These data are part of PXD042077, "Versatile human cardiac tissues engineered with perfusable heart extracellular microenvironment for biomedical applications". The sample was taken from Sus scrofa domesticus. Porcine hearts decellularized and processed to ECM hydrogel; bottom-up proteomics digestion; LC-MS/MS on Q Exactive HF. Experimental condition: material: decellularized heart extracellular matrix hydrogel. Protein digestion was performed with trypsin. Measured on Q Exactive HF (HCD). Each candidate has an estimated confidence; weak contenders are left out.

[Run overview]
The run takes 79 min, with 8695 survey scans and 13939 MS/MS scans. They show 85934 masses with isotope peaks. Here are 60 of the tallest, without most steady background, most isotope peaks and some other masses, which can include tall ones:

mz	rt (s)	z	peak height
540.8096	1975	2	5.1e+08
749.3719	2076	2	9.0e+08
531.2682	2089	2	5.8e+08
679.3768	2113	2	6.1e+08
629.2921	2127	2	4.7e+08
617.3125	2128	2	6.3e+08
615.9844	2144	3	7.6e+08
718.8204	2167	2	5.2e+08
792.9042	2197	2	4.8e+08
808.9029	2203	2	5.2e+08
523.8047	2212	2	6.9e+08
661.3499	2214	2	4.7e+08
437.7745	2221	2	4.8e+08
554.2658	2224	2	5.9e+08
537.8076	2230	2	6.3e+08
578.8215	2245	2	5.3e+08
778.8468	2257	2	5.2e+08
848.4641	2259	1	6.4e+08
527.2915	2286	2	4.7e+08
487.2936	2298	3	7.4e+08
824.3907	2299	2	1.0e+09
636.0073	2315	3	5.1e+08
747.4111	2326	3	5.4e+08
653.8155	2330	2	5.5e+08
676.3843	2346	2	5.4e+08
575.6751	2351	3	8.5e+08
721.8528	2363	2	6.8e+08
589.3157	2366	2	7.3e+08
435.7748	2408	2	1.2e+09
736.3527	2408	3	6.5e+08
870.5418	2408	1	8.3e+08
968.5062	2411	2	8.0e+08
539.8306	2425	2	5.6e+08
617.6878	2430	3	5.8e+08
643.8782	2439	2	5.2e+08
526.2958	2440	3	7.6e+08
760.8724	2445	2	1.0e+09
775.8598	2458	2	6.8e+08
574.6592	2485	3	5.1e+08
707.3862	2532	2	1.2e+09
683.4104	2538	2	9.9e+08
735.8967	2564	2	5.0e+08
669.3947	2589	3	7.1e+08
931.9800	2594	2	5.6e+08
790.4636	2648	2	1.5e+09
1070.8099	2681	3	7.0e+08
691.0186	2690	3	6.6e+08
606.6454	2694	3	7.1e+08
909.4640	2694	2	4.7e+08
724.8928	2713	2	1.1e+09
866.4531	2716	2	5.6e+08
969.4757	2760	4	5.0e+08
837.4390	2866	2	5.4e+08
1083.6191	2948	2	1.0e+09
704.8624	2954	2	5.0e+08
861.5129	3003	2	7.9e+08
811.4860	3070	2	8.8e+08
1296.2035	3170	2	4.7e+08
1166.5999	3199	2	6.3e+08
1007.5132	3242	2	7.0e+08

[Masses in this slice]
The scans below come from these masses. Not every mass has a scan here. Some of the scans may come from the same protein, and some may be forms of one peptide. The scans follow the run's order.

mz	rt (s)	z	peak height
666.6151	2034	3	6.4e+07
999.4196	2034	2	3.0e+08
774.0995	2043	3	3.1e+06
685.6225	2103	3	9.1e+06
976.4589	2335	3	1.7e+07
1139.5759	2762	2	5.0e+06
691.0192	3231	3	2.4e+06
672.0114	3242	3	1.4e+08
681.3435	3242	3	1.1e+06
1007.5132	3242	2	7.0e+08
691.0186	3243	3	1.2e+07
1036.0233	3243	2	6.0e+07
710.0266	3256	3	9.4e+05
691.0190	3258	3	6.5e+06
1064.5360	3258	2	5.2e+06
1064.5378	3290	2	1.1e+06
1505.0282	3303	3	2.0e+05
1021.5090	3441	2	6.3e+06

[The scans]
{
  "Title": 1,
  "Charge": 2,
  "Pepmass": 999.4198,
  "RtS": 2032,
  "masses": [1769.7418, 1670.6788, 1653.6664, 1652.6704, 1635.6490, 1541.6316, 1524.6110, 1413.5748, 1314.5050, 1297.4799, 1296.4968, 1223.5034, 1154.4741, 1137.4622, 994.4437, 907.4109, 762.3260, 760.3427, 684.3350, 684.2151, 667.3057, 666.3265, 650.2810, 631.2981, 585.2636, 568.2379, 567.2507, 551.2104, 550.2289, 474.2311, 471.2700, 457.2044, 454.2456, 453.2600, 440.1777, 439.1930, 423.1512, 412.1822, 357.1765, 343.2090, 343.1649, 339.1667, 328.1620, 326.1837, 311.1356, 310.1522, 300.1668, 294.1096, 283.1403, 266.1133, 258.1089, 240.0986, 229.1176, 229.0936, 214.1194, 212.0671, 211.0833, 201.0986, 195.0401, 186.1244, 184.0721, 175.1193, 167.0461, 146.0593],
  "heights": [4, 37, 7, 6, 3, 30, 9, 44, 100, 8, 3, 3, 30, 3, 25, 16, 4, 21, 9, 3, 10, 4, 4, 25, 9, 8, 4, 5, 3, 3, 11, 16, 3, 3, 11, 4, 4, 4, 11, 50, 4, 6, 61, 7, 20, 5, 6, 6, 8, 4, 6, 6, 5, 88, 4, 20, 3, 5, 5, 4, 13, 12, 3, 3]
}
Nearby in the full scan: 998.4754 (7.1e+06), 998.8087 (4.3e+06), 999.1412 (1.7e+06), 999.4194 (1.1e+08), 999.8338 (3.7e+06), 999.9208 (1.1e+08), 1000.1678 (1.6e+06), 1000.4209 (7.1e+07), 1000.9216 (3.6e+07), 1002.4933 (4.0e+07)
Identified fragments: y1 +R (175.12) | y3 +PA (343.21) | y4 +Q (471.27) | y5 +C[Carbamidomethyl] (631.30) | y6 +E (760.34) | y7 +F (907.41) | y8 +S (994.44) | y9 +C[Carbamidomethyl] (1154.47) | y10 +C[Carbamidomethyl] (1314.51) | y11 +V (1413.57) | y12 +Q (1541.63) | y13 +E (1670.68) | y14 +V (1769.74) | b2 +NN (229.09) | b3 +V (328.16) | b4 +E (457.20) | b5 +Q (585.26) | b6 +V (684.34) | y3-NH3 (326.18) | y4-H2O (453.26) | y4-NH3 (454.25) | y10-H2O (1296.50) | y10-NH3 (1297.48) | y12-NH3 (1524.61) | y13-H2O (1652.67) | b2-H2O (211.08) | b2-NH3 (212.07) | b3-H2O (310.15) | b3-NH3 (311.14) | b4-H2O (439.19) | b4-NH3 (440.18) | b5-H2O (567.25) | b5-NH3 (568.24) | b6-H2O (666.33) | b6-NH3 (667.31) | a2 (201.10) | a3 (300.17) | internal NV-CO (186.12) | internal NV (214.12) | internal VE (229.12) | internal EQ-H2O (240.10) | internal EQ (258.11) | internal VEQ-H2O (339.17) | internal NVE (343.16) | internal VEQ (357.18) | y13-H2O+i (1653.67)
ID: NNVEQVC[Carbamidomethyl]C[Carbamidomethyl]SFEC[Carbamidomethyl]QPAR
Certainty: very high
From: Collagen alpha-1(VI) chain (A0A480QX91)

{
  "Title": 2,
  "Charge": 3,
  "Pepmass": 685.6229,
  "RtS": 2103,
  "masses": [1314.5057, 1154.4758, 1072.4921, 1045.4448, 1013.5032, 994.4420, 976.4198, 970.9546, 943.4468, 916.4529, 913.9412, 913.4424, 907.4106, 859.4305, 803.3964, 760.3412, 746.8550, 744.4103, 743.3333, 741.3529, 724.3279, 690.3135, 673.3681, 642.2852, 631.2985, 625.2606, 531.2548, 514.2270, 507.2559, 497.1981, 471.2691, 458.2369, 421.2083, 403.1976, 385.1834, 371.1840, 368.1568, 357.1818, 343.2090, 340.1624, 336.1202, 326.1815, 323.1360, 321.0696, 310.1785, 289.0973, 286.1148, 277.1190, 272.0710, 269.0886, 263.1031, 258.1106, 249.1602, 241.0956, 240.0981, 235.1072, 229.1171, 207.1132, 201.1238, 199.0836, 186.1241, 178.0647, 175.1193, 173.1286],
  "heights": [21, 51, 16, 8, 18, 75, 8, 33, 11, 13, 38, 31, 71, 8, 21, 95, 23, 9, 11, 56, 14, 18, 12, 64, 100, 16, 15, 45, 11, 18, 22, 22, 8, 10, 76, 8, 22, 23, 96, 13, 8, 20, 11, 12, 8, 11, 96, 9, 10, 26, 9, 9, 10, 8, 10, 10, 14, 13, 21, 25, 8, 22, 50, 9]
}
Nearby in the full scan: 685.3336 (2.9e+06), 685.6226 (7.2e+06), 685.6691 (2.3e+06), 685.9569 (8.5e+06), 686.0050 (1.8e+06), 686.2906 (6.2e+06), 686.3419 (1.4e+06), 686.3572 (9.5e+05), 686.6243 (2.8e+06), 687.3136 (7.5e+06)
Against scan 1, the neutral mass is about 57.02 Da heavier. The peaks in common include that scan's y3, y4, y5, y6, y7, y8, y9 and y10. Shifted by that mass: that scan's b2 to 286.11, b3 to 385.18, b4 to 514.23, b5 to 642.29, b6 to 741.35.
Identified fragments: y1 +R (175.12) | y3 +PA (343.21) | y4 +Q (471.27) | y5 +C[Carbamidomethyl] (631.30) | y6 +E (760.34) | y7 +F (907.41) | y8 +S (994.44) | y9 +C[Carbamidomethyl] (1154.48) | y10 +C[Carbamidomethyl] (1314.51) | b2 +[Carbamidomethyl]-NN (286.11) | b3 +V (385.18) | b4 +E (514.23) | b5 +Q (642.29) | b6 +V (741.35) | y3-NH3 (326.18) | b2-NH3 (269.09) | b3-NH3 (368.16) | b4-NH3 (497.20) | b5-NH3 (625.26) | b6-NH3 (724.33) | internal VE-CO (201.12) | internal SF-CO (207.11) | internal VE (229.12) | internal SF (235.11) | internal EQ-H2O (240.10) | internal EQ (258.11) | internal FE (277.12) | internal C[Carbamidomethyl]Q (289.10) | internal C[Carbamidomethyl]C[Carbamidomethyl] (321.07)
ID: [Carbamidomethyl]-NNVEQVC[Carbamidomethyl]C[Carbamidomethyl]SFEC[Carbamidomethyl]QPAR
Certainty: low
From: Collagen alpha-1(VI) chain (A0A480QX91), if the peptide is right

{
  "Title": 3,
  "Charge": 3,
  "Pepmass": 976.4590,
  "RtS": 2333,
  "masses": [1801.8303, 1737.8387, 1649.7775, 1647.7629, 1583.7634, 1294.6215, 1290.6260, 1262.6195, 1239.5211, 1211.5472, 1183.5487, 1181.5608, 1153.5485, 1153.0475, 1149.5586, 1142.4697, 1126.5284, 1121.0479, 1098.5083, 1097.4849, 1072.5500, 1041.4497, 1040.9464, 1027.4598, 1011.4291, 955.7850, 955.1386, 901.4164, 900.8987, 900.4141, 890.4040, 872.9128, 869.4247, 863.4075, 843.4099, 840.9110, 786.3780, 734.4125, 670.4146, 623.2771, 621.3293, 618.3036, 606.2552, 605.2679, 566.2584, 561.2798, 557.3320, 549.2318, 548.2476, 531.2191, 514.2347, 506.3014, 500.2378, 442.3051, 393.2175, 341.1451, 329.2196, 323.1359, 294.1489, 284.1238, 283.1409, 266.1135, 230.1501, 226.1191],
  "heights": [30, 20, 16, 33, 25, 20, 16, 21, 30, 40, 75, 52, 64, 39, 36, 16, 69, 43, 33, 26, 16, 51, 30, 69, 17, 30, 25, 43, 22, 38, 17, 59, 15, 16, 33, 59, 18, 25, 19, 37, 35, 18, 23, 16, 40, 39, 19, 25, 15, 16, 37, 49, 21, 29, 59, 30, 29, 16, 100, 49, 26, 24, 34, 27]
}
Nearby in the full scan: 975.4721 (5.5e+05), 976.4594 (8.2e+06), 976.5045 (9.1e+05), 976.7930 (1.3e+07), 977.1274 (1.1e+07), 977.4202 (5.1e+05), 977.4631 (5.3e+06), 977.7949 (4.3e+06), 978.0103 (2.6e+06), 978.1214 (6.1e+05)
Identified fragments: y2 +M[Oxidation]K (294.15) | y3 +V (393.22) | y4 +I (506.30) | y5 +D (621.33) | y6 +L (734.41) | y14 (1647.76) | y15^2 +P (872.91) | y16 +G (1801.83) | y16^2 (901.42) | y21^2 (1153.05) | y22^2 +G (1181.56) | b3 +GPE (284.12) | b4 +G (341.15) | b6 +PQ (566.26) | b7 +G (623.28) | b10 +PP[Oxidation]G (890.40) | b11 +H (1027.46) | b11^2 (514.23) | b12 +V (1126.53) | b13 +G (1183.55) | b21^2 (1040.95) | b22^2 +I (1097.48) | b24^2 +LD (1211.55) | y2-CH4SO (230.15) | y3-CH4SO (329.22) | y4-CH4SO (442.31) | y5-CH4SO (557.33) | y6-CH4SO (670.41) | y14-CH4SO (1583.76) | y15-CH4SO^2 (840.91) | y16-CH4SO (1737.84) | y16-CH4SO^2 (869.42) | y21-CH4SO^2 (1121.05) | y22-CH4SO^2 (1149.56) | b3-H2O (266.11) | b4-H2O (323.14) | b6-H2O (548.25) | b6-NH3 (549.23) | b7-H2O (605.27) | b7-NH3 (606.26) | internal PQ (226.12) | internal GPQ (283.14) | internal PP[Oxidation]GHVG (561.28) | b21^2+i (1041.45) | y21^2+i (1153.55)
ID: GPEGPQGPP[Oxidation]GHVGPP[Oxidation]GPDEC[Carbamidomethyl]EILDIVM[Oxidation]K
Certainty: moderate
From: Collagen alpha-1(VI) chain (A0A480QX91), if the peptide is right

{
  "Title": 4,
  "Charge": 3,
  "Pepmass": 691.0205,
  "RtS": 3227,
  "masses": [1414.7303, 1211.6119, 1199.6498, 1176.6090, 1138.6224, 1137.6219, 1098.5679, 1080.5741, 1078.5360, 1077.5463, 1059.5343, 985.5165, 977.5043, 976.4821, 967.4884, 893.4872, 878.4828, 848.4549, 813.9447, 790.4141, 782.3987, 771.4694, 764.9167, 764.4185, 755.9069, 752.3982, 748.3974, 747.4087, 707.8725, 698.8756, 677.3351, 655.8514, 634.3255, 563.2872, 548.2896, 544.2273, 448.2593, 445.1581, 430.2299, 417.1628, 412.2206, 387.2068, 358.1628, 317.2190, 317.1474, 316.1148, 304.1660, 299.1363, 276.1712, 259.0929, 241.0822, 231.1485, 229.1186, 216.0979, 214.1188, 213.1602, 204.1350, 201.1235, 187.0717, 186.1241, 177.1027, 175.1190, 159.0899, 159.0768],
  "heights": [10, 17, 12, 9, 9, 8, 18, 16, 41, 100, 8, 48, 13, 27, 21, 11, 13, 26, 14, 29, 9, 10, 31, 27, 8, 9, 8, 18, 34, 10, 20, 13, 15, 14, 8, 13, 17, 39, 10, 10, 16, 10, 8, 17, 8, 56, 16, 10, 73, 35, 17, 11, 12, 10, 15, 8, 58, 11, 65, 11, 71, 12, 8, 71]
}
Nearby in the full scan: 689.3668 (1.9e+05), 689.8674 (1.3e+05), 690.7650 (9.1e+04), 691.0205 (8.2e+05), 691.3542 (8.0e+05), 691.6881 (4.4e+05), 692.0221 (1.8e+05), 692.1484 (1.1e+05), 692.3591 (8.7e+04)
Identified fragments: none made
ID: unassigned

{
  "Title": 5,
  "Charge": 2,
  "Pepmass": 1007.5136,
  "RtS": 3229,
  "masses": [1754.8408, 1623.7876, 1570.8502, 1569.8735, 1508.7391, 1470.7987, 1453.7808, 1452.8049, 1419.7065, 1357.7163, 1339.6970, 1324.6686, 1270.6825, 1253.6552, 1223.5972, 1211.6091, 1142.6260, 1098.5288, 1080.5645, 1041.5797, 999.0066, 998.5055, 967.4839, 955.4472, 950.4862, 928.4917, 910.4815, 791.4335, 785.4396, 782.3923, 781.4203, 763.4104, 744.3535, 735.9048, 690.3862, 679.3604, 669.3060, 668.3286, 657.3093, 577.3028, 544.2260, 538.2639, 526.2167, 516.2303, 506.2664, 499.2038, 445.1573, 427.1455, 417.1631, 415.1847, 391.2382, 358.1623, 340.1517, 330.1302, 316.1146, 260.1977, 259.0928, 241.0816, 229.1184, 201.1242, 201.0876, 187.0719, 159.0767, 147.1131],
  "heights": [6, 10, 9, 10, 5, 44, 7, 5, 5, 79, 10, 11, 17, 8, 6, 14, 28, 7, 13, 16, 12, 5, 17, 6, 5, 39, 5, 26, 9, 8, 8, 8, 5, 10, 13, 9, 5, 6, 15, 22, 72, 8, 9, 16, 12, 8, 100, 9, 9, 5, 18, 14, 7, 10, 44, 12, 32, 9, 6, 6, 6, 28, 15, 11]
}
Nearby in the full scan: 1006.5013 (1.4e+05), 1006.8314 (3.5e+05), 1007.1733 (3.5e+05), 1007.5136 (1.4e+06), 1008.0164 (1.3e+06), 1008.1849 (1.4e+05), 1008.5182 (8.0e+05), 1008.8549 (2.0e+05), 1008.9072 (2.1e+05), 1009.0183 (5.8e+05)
Identified fragments: y1 +K (147.11) | y2 +I (260.20) | y3 +M (391.24) | y4 +D (506.27) | y5 +A (577.30) | y6 +I (690.39) | y7 +T (791.43) | y8 +H (928.49) | y9 +I (1041.58) | y10 +T (1142.63) | y11 +Q (1270.68) | y12 +S (1357.72) | y12^2 (679.36) | y13 +I (1470.80) | y13^2 (735.90) | y14 +V (1569.87) | y14^2 (785.44) | b2 +DA (187.07) | b3 +E (316.11) | b4 +E (445.16) | b5 +V (544.23) | b6 +I (657.31) | b11 (1223.60) | b15 (1623.79) | b16 +M (1754.84) | y8-H2O (910.48) | y11-NH3 (1253.66) | y12-H2O (1339.70) | y13-NH3 (1453.78) | b4-H2O (427.15) | b5-H2O (526.22) | b9-H2O (955.45) | b13-H2O (1419.71) | a2 (159.08) | a4 (417.16) | a5 (516.23) | precursor-H2O^2 (998.51) | precursor-NH3^2 (999.01) | internal AE (201.09) | internal IS (201.12) | internal EV (229.12) | internal EE-H2O (241.08) | internal EE (259.09) | internal AEE (330.13) | internal EEV-H2O (340.15) | internal EEV (358.16)
ID: DAEEVISQTIHTIADMIK
Certainty: very high
From: Collagen alpha-1(VI) chain (A0A480QX91)

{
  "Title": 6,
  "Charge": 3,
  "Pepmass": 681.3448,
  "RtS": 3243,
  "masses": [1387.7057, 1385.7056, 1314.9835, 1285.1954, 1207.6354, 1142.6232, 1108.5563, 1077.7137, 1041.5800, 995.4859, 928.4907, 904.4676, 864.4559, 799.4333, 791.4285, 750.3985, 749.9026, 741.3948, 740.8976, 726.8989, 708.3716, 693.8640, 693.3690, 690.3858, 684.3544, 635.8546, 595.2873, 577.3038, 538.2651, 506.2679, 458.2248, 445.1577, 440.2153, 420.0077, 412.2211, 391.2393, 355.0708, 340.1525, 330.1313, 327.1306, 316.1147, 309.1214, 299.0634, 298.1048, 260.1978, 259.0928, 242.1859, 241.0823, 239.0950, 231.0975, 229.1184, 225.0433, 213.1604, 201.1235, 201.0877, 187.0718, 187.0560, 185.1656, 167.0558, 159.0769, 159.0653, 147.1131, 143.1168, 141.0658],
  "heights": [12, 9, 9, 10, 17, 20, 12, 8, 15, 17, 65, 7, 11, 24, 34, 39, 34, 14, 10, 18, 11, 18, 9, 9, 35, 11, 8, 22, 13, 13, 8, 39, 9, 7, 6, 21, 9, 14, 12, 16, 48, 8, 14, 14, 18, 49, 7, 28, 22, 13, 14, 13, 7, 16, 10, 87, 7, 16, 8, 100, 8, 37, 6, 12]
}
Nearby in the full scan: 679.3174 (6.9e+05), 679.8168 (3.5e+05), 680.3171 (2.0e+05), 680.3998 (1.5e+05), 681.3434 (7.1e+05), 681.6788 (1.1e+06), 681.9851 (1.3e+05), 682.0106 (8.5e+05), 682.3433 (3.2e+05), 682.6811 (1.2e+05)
Relative to scan 5, this peptide measures about 28.00 Da heavier. Recurring here: that scan's y3, y4, y5, y6, y7, y8, y9 and y10. Moved by the same mass, divided by the ion's charge: scan 5's y12 to 1385.71, y12^2 to 693.37, y13^2 to 749.90, y14^2 to 799.43.
Identified fragments: y1 +K (147.11) | y2 +I (260.20) | y3 +M (391.24) | y4 +D (506.27) | y5 +A (577.30) | y6 +I (690.39) | y7 +T (791.43) | y8 +H (928.49) | y9 +I (1041.58) | y10 +T (1142.62) | y11^2 +Q (635.85) | y12 +S[Formyl] (1385.71) | y12^2 (693.37) | y13^2 +I (749.90) | y14^2 +V (799.43) | b2 +DA (187.07) | b3 +E (316.11) | b4 +E (445.16) | y2-H2O (242.19) | y12-H2O^2 (684.35) | y13-H2O^2 (740.90) | y13-NH3^2 (741.39) | b3-H2O (298.10) | a2 (159.08) | internal VI-CO (185.17) | internal AE (201.09) | internal EV-CO (201.12) | internal VI (213.16) | internal EV (229.12) | internal EE-CO (231.10) | internal EE-H2O (241.08) | internal EE (259.09) | internal AEE (330.13) | internal IS[Formyl]QT (458.22) | y13^2+i (750.40)
ID: DAEEVIS[Formyl]QTIHTIADMIK
Certainty: high
From: Collagen alpha-1(VI) chain (A0A480QX91)

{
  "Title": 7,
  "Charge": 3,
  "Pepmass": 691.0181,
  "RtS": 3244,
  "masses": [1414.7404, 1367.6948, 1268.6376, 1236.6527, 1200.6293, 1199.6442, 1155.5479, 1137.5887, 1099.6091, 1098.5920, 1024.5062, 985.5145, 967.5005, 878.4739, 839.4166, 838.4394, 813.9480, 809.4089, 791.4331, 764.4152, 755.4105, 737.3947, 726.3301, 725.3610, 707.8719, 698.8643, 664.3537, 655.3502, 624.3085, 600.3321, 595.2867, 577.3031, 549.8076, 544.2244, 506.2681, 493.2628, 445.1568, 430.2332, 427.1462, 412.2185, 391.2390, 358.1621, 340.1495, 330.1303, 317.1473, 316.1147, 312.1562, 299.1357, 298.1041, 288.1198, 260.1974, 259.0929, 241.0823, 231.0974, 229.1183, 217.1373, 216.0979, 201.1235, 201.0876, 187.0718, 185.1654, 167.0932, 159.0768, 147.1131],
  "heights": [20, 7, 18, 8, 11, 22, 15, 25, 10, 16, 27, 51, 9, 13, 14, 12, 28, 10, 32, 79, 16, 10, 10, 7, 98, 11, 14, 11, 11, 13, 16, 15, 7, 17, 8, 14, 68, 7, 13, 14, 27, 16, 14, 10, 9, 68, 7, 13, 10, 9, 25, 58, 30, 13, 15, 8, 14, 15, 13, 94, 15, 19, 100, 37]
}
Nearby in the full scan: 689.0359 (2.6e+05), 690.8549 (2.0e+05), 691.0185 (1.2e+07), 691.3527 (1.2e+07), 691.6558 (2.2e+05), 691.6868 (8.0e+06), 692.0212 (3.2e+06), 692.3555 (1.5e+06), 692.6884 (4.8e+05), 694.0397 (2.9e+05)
Relative to scan 5, this peptide measures about 57.02 Da heavier. Recurring here: scan 5's b4, b5, y1, y2, y3, y4, y5 and y7. Moved by the same mass, divided by the ion's charge: that scan's y8 to 985.51, y9 to 1098.59, y10 to 1199.64, y12 to 1414.74, y12^2 to 707.87.
Identified fragments: y1 +K (147.11) | y2 +I (260.20) | y3 +M (391.24) | y4 +D (506.27) | y5 +A (577.30) | y7 +TI (791.43) | y8 +H[Carbamidomethyl] (985.51) | y8^2 (493.26) | y9 +I (1098.59) | y9^2 (549.81) | y10 +T (1199.64) | y10^2 (600.33) | y11^2 +Q (664.35) | y12 +S (1414.74) | y12^2 (707.87) | y13^2 +I (764.42) | y14^2 +V (813.95) | y15^2 +E (878.47) | b2 +DA (187.07) | b3 +E (316.11) | b4 +E (445.16) | b5 +V (544.22) | y8-H2O (967.50) | y11-H2O^2 (655.35) | y12-H2O^2 (698.86) | y13-H2O^2 (755.41) | b3-H2O (298.10) | b4-H2O (427.15) | b7-H2O (726.33) | a2 (159.08) | a3 (288.12) | internal AE (201.09) | internal IS (201.12) | internal SQ (216.10) | internal EV (229.12) | internal EE-CO (231.10) | internal EE-H2O (241.08) | internal EE (259.09) | internal SQT-H2O (299.14) | internal SQT (317.15) | internal AEE (330.13) | internal EEV-H2O (340.15) | internal EEV (358.16) | internal ISQT (430.23)
ID: DAEEVISQTIH[Carbamidomethyl]TIADMIK
Certainty: high
From: Collagen alpha-1(VI) chain (A0A480QX91)

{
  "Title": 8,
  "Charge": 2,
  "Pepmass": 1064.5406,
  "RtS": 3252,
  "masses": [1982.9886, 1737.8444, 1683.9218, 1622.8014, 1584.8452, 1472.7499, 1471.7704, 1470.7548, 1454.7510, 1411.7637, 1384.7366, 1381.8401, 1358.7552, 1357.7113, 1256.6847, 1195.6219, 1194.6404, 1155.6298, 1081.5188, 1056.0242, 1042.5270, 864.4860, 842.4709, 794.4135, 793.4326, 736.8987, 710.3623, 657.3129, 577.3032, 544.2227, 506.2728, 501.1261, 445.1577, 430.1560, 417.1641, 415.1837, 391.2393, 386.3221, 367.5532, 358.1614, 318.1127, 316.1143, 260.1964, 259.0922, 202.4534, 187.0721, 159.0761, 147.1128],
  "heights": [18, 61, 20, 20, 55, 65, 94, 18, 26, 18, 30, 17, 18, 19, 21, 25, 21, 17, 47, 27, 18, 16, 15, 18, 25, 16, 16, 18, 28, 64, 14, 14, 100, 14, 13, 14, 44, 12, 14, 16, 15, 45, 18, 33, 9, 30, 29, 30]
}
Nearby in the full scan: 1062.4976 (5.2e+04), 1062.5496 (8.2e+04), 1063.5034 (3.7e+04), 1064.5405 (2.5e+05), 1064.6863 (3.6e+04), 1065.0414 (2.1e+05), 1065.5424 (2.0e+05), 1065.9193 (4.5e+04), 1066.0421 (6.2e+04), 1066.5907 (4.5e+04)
Against scan 7, the neutral mass is about 57.03 Da heavier. The peaks in common include that scan's b2, b3, b4 and b5. Moved by the same mass, divided by the ion's charge: scan 7's y8 to 1042.53 (y9 here), y9 to 1155.63 (y10 here), y10 to 1256.68 (y11 here), y12 to 1471.77 (y13 here), y14^2 to 842.47 (y15^2 here).
Identified fragments: y9 (1042.53) | y10 +I (1155.63) | y11 +T (1256.68) | y12 +Q (1384.74) | y13 +S (1471.77) | y14 +I (1584.85) | y15 +V (1683.92) | y15^2 (842.47) | b2 +DA (187.07) | b3 +E (316.11) | b4 +E (445.16) | b5 +V (544.22) | b6 +I (657.31) | y13-NH3 (1454.75) | b13-H2O^2 (710.36) | b16-NH3 (1737.84) | a2 (159.08) | a4 (417.16) | precursor-NH3^2 (1056.02) | internal EE (259.09) | internal ADM (318.11) | internal EEV (358.16)
ID: DAEEVISQTIHTIADMIKN
Certainty: very high
From: Collagen alpha-1(VI) chain (A0A480QX91)

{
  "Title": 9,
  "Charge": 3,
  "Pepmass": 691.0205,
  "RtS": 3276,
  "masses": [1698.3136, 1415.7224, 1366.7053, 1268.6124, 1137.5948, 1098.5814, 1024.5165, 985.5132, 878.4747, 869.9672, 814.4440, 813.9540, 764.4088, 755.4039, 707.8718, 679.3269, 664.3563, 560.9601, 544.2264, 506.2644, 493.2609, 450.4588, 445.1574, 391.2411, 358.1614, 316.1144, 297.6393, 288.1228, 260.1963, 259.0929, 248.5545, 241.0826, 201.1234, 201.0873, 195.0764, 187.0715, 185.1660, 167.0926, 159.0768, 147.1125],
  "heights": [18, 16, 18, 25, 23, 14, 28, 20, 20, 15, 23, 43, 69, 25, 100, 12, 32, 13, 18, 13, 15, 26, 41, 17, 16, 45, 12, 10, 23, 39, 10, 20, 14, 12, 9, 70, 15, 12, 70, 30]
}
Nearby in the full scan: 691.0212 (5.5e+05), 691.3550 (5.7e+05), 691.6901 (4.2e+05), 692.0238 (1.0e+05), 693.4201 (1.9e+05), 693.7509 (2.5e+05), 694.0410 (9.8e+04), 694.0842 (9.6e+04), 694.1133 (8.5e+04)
The same precursor as scan 7. Recurring here: scan 7's y4, y8, y8^2, y11^2, y12^2, y13^2, y14^2 and y15^2.
Identified fragments: y1 +K (147.11) | y2 +I (260.20) | y3 +M (391.24) | y4 +D (506.26) | y8 (985.51) | y8^2 (493.26) | y11^2 +QTI (664.36) | y12^2 +S (707.87) | y13^2 +I (764.41) | y14^2 +V (813.95) | y15^2 +E (878.47) | b2 +DA (187.07) | b3 +E (316.11) | b4 +E (445.16) | b5 +V (544.23) | y13-H2O^2 (755.40) | a2 (159.08) | a3 (288.12) | internal AE (201.09) | internal IS (201.12) | internal EE-H2O (241.08) | internal EE (259.09) | internal EEV (358.16)
ID: DAEEVISQTIH[Carbamidomethyl]TIADMIK
Certainty: moderate
From: Collagen alpha-1(VI) chain (A0A480QX91), if the peptide is right

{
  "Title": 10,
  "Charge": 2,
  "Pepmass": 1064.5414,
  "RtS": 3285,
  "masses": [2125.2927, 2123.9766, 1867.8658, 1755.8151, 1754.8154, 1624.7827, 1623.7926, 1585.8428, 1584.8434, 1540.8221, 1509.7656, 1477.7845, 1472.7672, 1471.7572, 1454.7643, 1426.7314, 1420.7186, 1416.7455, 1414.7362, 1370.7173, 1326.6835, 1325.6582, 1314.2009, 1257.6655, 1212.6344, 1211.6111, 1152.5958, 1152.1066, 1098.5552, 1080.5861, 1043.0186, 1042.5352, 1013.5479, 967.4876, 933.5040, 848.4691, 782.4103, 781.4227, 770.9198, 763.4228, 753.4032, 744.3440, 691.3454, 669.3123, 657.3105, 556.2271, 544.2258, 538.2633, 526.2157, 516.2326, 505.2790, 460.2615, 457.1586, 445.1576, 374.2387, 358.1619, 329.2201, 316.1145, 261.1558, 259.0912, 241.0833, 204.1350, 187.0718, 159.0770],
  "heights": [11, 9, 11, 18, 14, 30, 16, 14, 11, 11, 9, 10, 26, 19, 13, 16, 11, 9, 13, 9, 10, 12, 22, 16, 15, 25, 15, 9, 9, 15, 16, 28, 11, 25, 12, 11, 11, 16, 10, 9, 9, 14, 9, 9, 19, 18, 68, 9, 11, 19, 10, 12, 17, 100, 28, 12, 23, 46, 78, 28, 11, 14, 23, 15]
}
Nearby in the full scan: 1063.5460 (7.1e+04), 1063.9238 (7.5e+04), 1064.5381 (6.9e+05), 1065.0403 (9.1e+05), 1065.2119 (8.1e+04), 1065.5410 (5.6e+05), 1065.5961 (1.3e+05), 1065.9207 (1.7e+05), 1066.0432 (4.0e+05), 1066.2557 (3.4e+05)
The same precursor as scan 8. Shared peaks include scan 8's b2, b3, b4, b5, b6, y9, y13 and y14.
Identified fragments: y2 +KN (261.16) | y3 +I (374.24) | y4 +M (505.28) | y6 +AD (691.35) | y9 +HTI (1042.54) | y13 (1471.76) | y14 +I (1584.84) | b2 +DA (187.07) | b3 +E (316.11) | b4 +E (445.16) | b5 +V (544.23) | b6 +I (657.31) | b7 +S (744.34) | b15 (1623.79) | b16 +M (1754.82) | b5-H2O (526.22) | a2 (159.08) | a5 (516.23) | internal EE-H2O (241.08) | internal EE (259.09) | internal EEV (358.16) | y13+i (1472.77) | y14+i (1585.84) | b15+i (1624.78) | b16+i (1755.82)
ID: DAEEVISQTIHTIADMIKN
Certainty: very high
From: Collagen alpha-1(VI) chain (A0A480QX91)

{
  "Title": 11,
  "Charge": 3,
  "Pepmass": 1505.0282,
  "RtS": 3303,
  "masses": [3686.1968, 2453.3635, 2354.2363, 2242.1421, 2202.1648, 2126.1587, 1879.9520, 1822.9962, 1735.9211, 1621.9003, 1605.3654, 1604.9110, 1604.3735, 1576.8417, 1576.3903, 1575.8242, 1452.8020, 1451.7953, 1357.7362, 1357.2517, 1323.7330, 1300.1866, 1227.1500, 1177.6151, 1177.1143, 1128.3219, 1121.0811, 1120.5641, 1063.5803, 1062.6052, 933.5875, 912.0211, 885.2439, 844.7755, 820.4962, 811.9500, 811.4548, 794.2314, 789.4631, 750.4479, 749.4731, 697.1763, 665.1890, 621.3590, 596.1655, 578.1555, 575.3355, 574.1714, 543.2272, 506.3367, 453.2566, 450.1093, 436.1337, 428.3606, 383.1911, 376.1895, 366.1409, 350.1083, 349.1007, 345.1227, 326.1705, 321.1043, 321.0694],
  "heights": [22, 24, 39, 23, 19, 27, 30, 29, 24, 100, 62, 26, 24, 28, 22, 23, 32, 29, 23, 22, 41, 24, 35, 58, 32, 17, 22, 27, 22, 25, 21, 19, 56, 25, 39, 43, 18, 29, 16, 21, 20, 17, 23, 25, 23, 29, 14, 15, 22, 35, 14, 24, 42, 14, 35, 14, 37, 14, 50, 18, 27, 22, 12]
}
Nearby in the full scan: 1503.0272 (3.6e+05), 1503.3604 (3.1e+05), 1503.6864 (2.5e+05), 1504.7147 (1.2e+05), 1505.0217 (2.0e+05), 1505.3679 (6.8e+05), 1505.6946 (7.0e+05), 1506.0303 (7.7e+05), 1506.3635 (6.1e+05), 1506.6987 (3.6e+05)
Identified fragments: y4 (506.34) | y5 +D (621.36) | y7 +AK (820.50) | y8 +I (933.59) | y11 +NFE (1323.73) | y12 +Q (1451.80) | y14 +GL (1621.90) | y14^2 (811.45) | y20^2 (1120.56) | y21^2 +L (1177.11) | y23^2 +FV (1300.19) | y29^2 (1604.37) | b2 +[Carbamidomethyl]-MC[Carbamidomethyl] (349.10) | b3 +S (436.13) | b4 +C[Carbamidomethyl] (596.17) | b6 +C[Carbamidomethyl]E (885.24) | b4-H2O (578.16) | b8-H2O (1128.32) | a2 (321.10) | internal PID (326.17) | internal DFI (376.19) | internal GPID (383.19) | internal C[Carbamidomethyl]C[Carbamidomethyl]E (450.11) | y21^2+i (1177.62) | y12+i (1452.80)
ID: [Carbamidomethyl]-MC[Carbamidomethyl]SC[Carbamidomethyl]C[Carbamidomethyl]EC[Carbamidomethyl]TC[Carbamidomethyl]GPIDILFVLDSSESIGLQNFEIAKDFIVK
Certainty: low
From: Collagen alpha-1(VI) chain (A0A480QX91), if the peptide is right

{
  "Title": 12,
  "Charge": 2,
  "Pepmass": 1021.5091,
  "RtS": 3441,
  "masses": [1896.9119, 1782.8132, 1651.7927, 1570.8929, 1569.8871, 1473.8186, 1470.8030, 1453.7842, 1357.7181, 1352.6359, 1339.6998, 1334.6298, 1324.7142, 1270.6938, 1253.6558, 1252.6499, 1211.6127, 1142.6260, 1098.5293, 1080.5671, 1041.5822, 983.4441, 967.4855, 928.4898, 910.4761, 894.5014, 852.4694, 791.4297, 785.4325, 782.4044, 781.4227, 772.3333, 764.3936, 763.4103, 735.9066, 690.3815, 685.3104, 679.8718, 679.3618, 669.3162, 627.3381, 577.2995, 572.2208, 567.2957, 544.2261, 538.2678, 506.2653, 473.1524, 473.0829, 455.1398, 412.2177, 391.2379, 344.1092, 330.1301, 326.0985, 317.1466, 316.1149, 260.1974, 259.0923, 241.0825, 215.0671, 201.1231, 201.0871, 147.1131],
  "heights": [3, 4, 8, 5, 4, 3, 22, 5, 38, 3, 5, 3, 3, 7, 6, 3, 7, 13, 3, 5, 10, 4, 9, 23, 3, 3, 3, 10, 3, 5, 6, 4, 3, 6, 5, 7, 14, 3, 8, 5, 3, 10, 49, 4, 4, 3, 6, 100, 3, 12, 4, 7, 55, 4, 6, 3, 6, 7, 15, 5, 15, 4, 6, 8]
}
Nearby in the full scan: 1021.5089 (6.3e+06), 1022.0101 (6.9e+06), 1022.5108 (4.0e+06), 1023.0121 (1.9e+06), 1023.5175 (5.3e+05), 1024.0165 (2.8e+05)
Same neutral mass as scan 6, in a different charge state, but 3 min later. A modification may sit on another residue here, which would move the fragments between the two sites. The peaks in common include scan 6's y3, y4, y5, y6, y7, y8, y9 and y10.
Identified fragments: y1 +K (147.11) | y2 +I (260.20) | y3 +M (391.24) | y4 +D (506.27) | y5 +A (577.30) | y6 +I (690.38) | y7 +T (791.43) | y8 +H (928.49) | y9 +I (1041.58) | y10 +T (1142.63) | y11 +Q (1270.69) | y12 +S (1357.72) | y12^2 (679.36) | y13 +I (1470.80) | y13^2 (735.91) | y14 +V (1569.89) | y14^2 (785.43) | b2 +[Formyl]-DA (215.07) | b3 +E (344.11) | b4 +E (473.15) | b5 +V (572.22) | b6 +I (685.31) | b7 +S (772.33) | b12 (1352.64) | b15 +IAD (1651.79) | b16 +M (1782.81) | y8-H2O (910.48) | y11-NH3 (1253.66) | y11-NH3^2 (627.34) | y12-H2O (1339.70) | y13-NH3 (1453.78) | b3-H2O (326.10) | b4-H2O (455.14) | b9-H2O (983.44) | b12-H2O (1334.63) | a3 (316.11) | a5 (544.23) | internal AE (201.09) | internal IS (201.12) | internal EE-H2O (241.08) | internal EE (259.09) | internal SQT (317.15) | internal AEE (330.13) | y14+i (1570.89)
ID: [Formyl]-DAEEVISQTIHTIADMIK
Certainty: high
From: Collagen alpha-1(VI) chain (A0A480QX91)

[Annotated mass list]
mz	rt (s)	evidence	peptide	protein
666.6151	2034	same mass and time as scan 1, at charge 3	NNVEQVC[Carbamidomethyl]C[Carbamidomethyl]SFEC[Carbamidomethyl]QPAR	Collagen alpha-1(VI) chain (A0A480QX91)
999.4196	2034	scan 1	NNVEQVC[Carbamidomethyl]C[Carbamidomethyl]SFEC[Carbamidomethyl]QPAR	Collagen alpha-1(VI) chain (A0A480QX91)
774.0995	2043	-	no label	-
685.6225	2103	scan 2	[Carbamidomethyl]-NNVEQVC[Carbamidomethyl]C[Carbamidomethyl]SFEC[Carbamidomethyl]QPAR (uncertain)	Collagen alpha-1(VI) chain (A0A480QX91), if the peptide is right
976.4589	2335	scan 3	GPEGPQGPP[Oxidation]GHVGPP[Oxidation]GPDEC[Carbamidomethyl]EILDIVM[Oxidation]K (uncertain)	Collagen alpha-1(VI) chain (A0A480QX91), if the peptide is right
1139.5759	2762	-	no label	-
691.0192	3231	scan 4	no label	-
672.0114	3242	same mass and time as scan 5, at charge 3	DAEEVISQTIHTIADMIK	Collagen alpha-1(VI) chain (A0A480QX91)
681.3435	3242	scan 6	DAEEVIS[Formyl]QTIHTIADMIK	Collagen alpha-1(VI) chain (A0A480QX91)
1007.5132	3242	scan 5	DAEEVISQTIHTIADMIK	Collagen alpha-1(VI) chain (A0A480QX91)
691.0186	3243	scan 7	DAEEVISQTIH[Carbamidomethyl]TIADMIK	Collagen alpha-1(VI) chain (A0A480QX91)
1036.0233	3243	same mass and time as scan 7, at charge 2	DAEEVISQTIH[Carbamidomethyl]TIADMIK	Collagen alpha-1(VI) chain (A0A480QX91)
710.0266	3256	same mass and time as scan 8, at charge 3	DAEEVISQTIHTIADMIKN	Collagen alpha-1(VI) chain (A0A480QX91)
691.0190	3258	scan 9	DAEEVISQTIH[Carbamidomethyl]TIADMIK (uncertain)	Collagen alpha-1(VI) chain (A0A480QX91), if the peptide is right
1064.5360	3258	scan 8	DAEEVISQTIHTIADMIKN	Collagen alpha-1(VI) chain (A0A480QX91)
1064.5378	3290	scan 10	DAEEVISQTIHTIADMIKN	Collagen alpha-1(VI) chain (A0A480QX91)
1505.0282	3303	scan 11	[Carbamidomethyl]-MC[Carbamidomethyl]SC[Carbamidomethyl]C[Carbamidomethyl]EC[Carbamidomethyl]TC[Carbamidomethyl]GPIDILFVLDSSESIGLQNFEIAKDFIVK (only a guess)	Collagen alpha-1(VI) chain (A0A480QX91), if the peptide is right
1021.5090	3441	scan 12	[Formyl]-DAEEVISQTIHTIADMIK	Collagen alpha-1(VI) chain (A0A480QX91)

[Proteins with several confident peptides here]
- Scans 1, 5, 6, 7, 8, 10 and 12: 3 peptides of Collagen alpha-1(VI) chain (A0A480QX91). These scans cover residues 223-256 of its 1149 residues. Scans 2, 3, 9 and 11 may belong here too.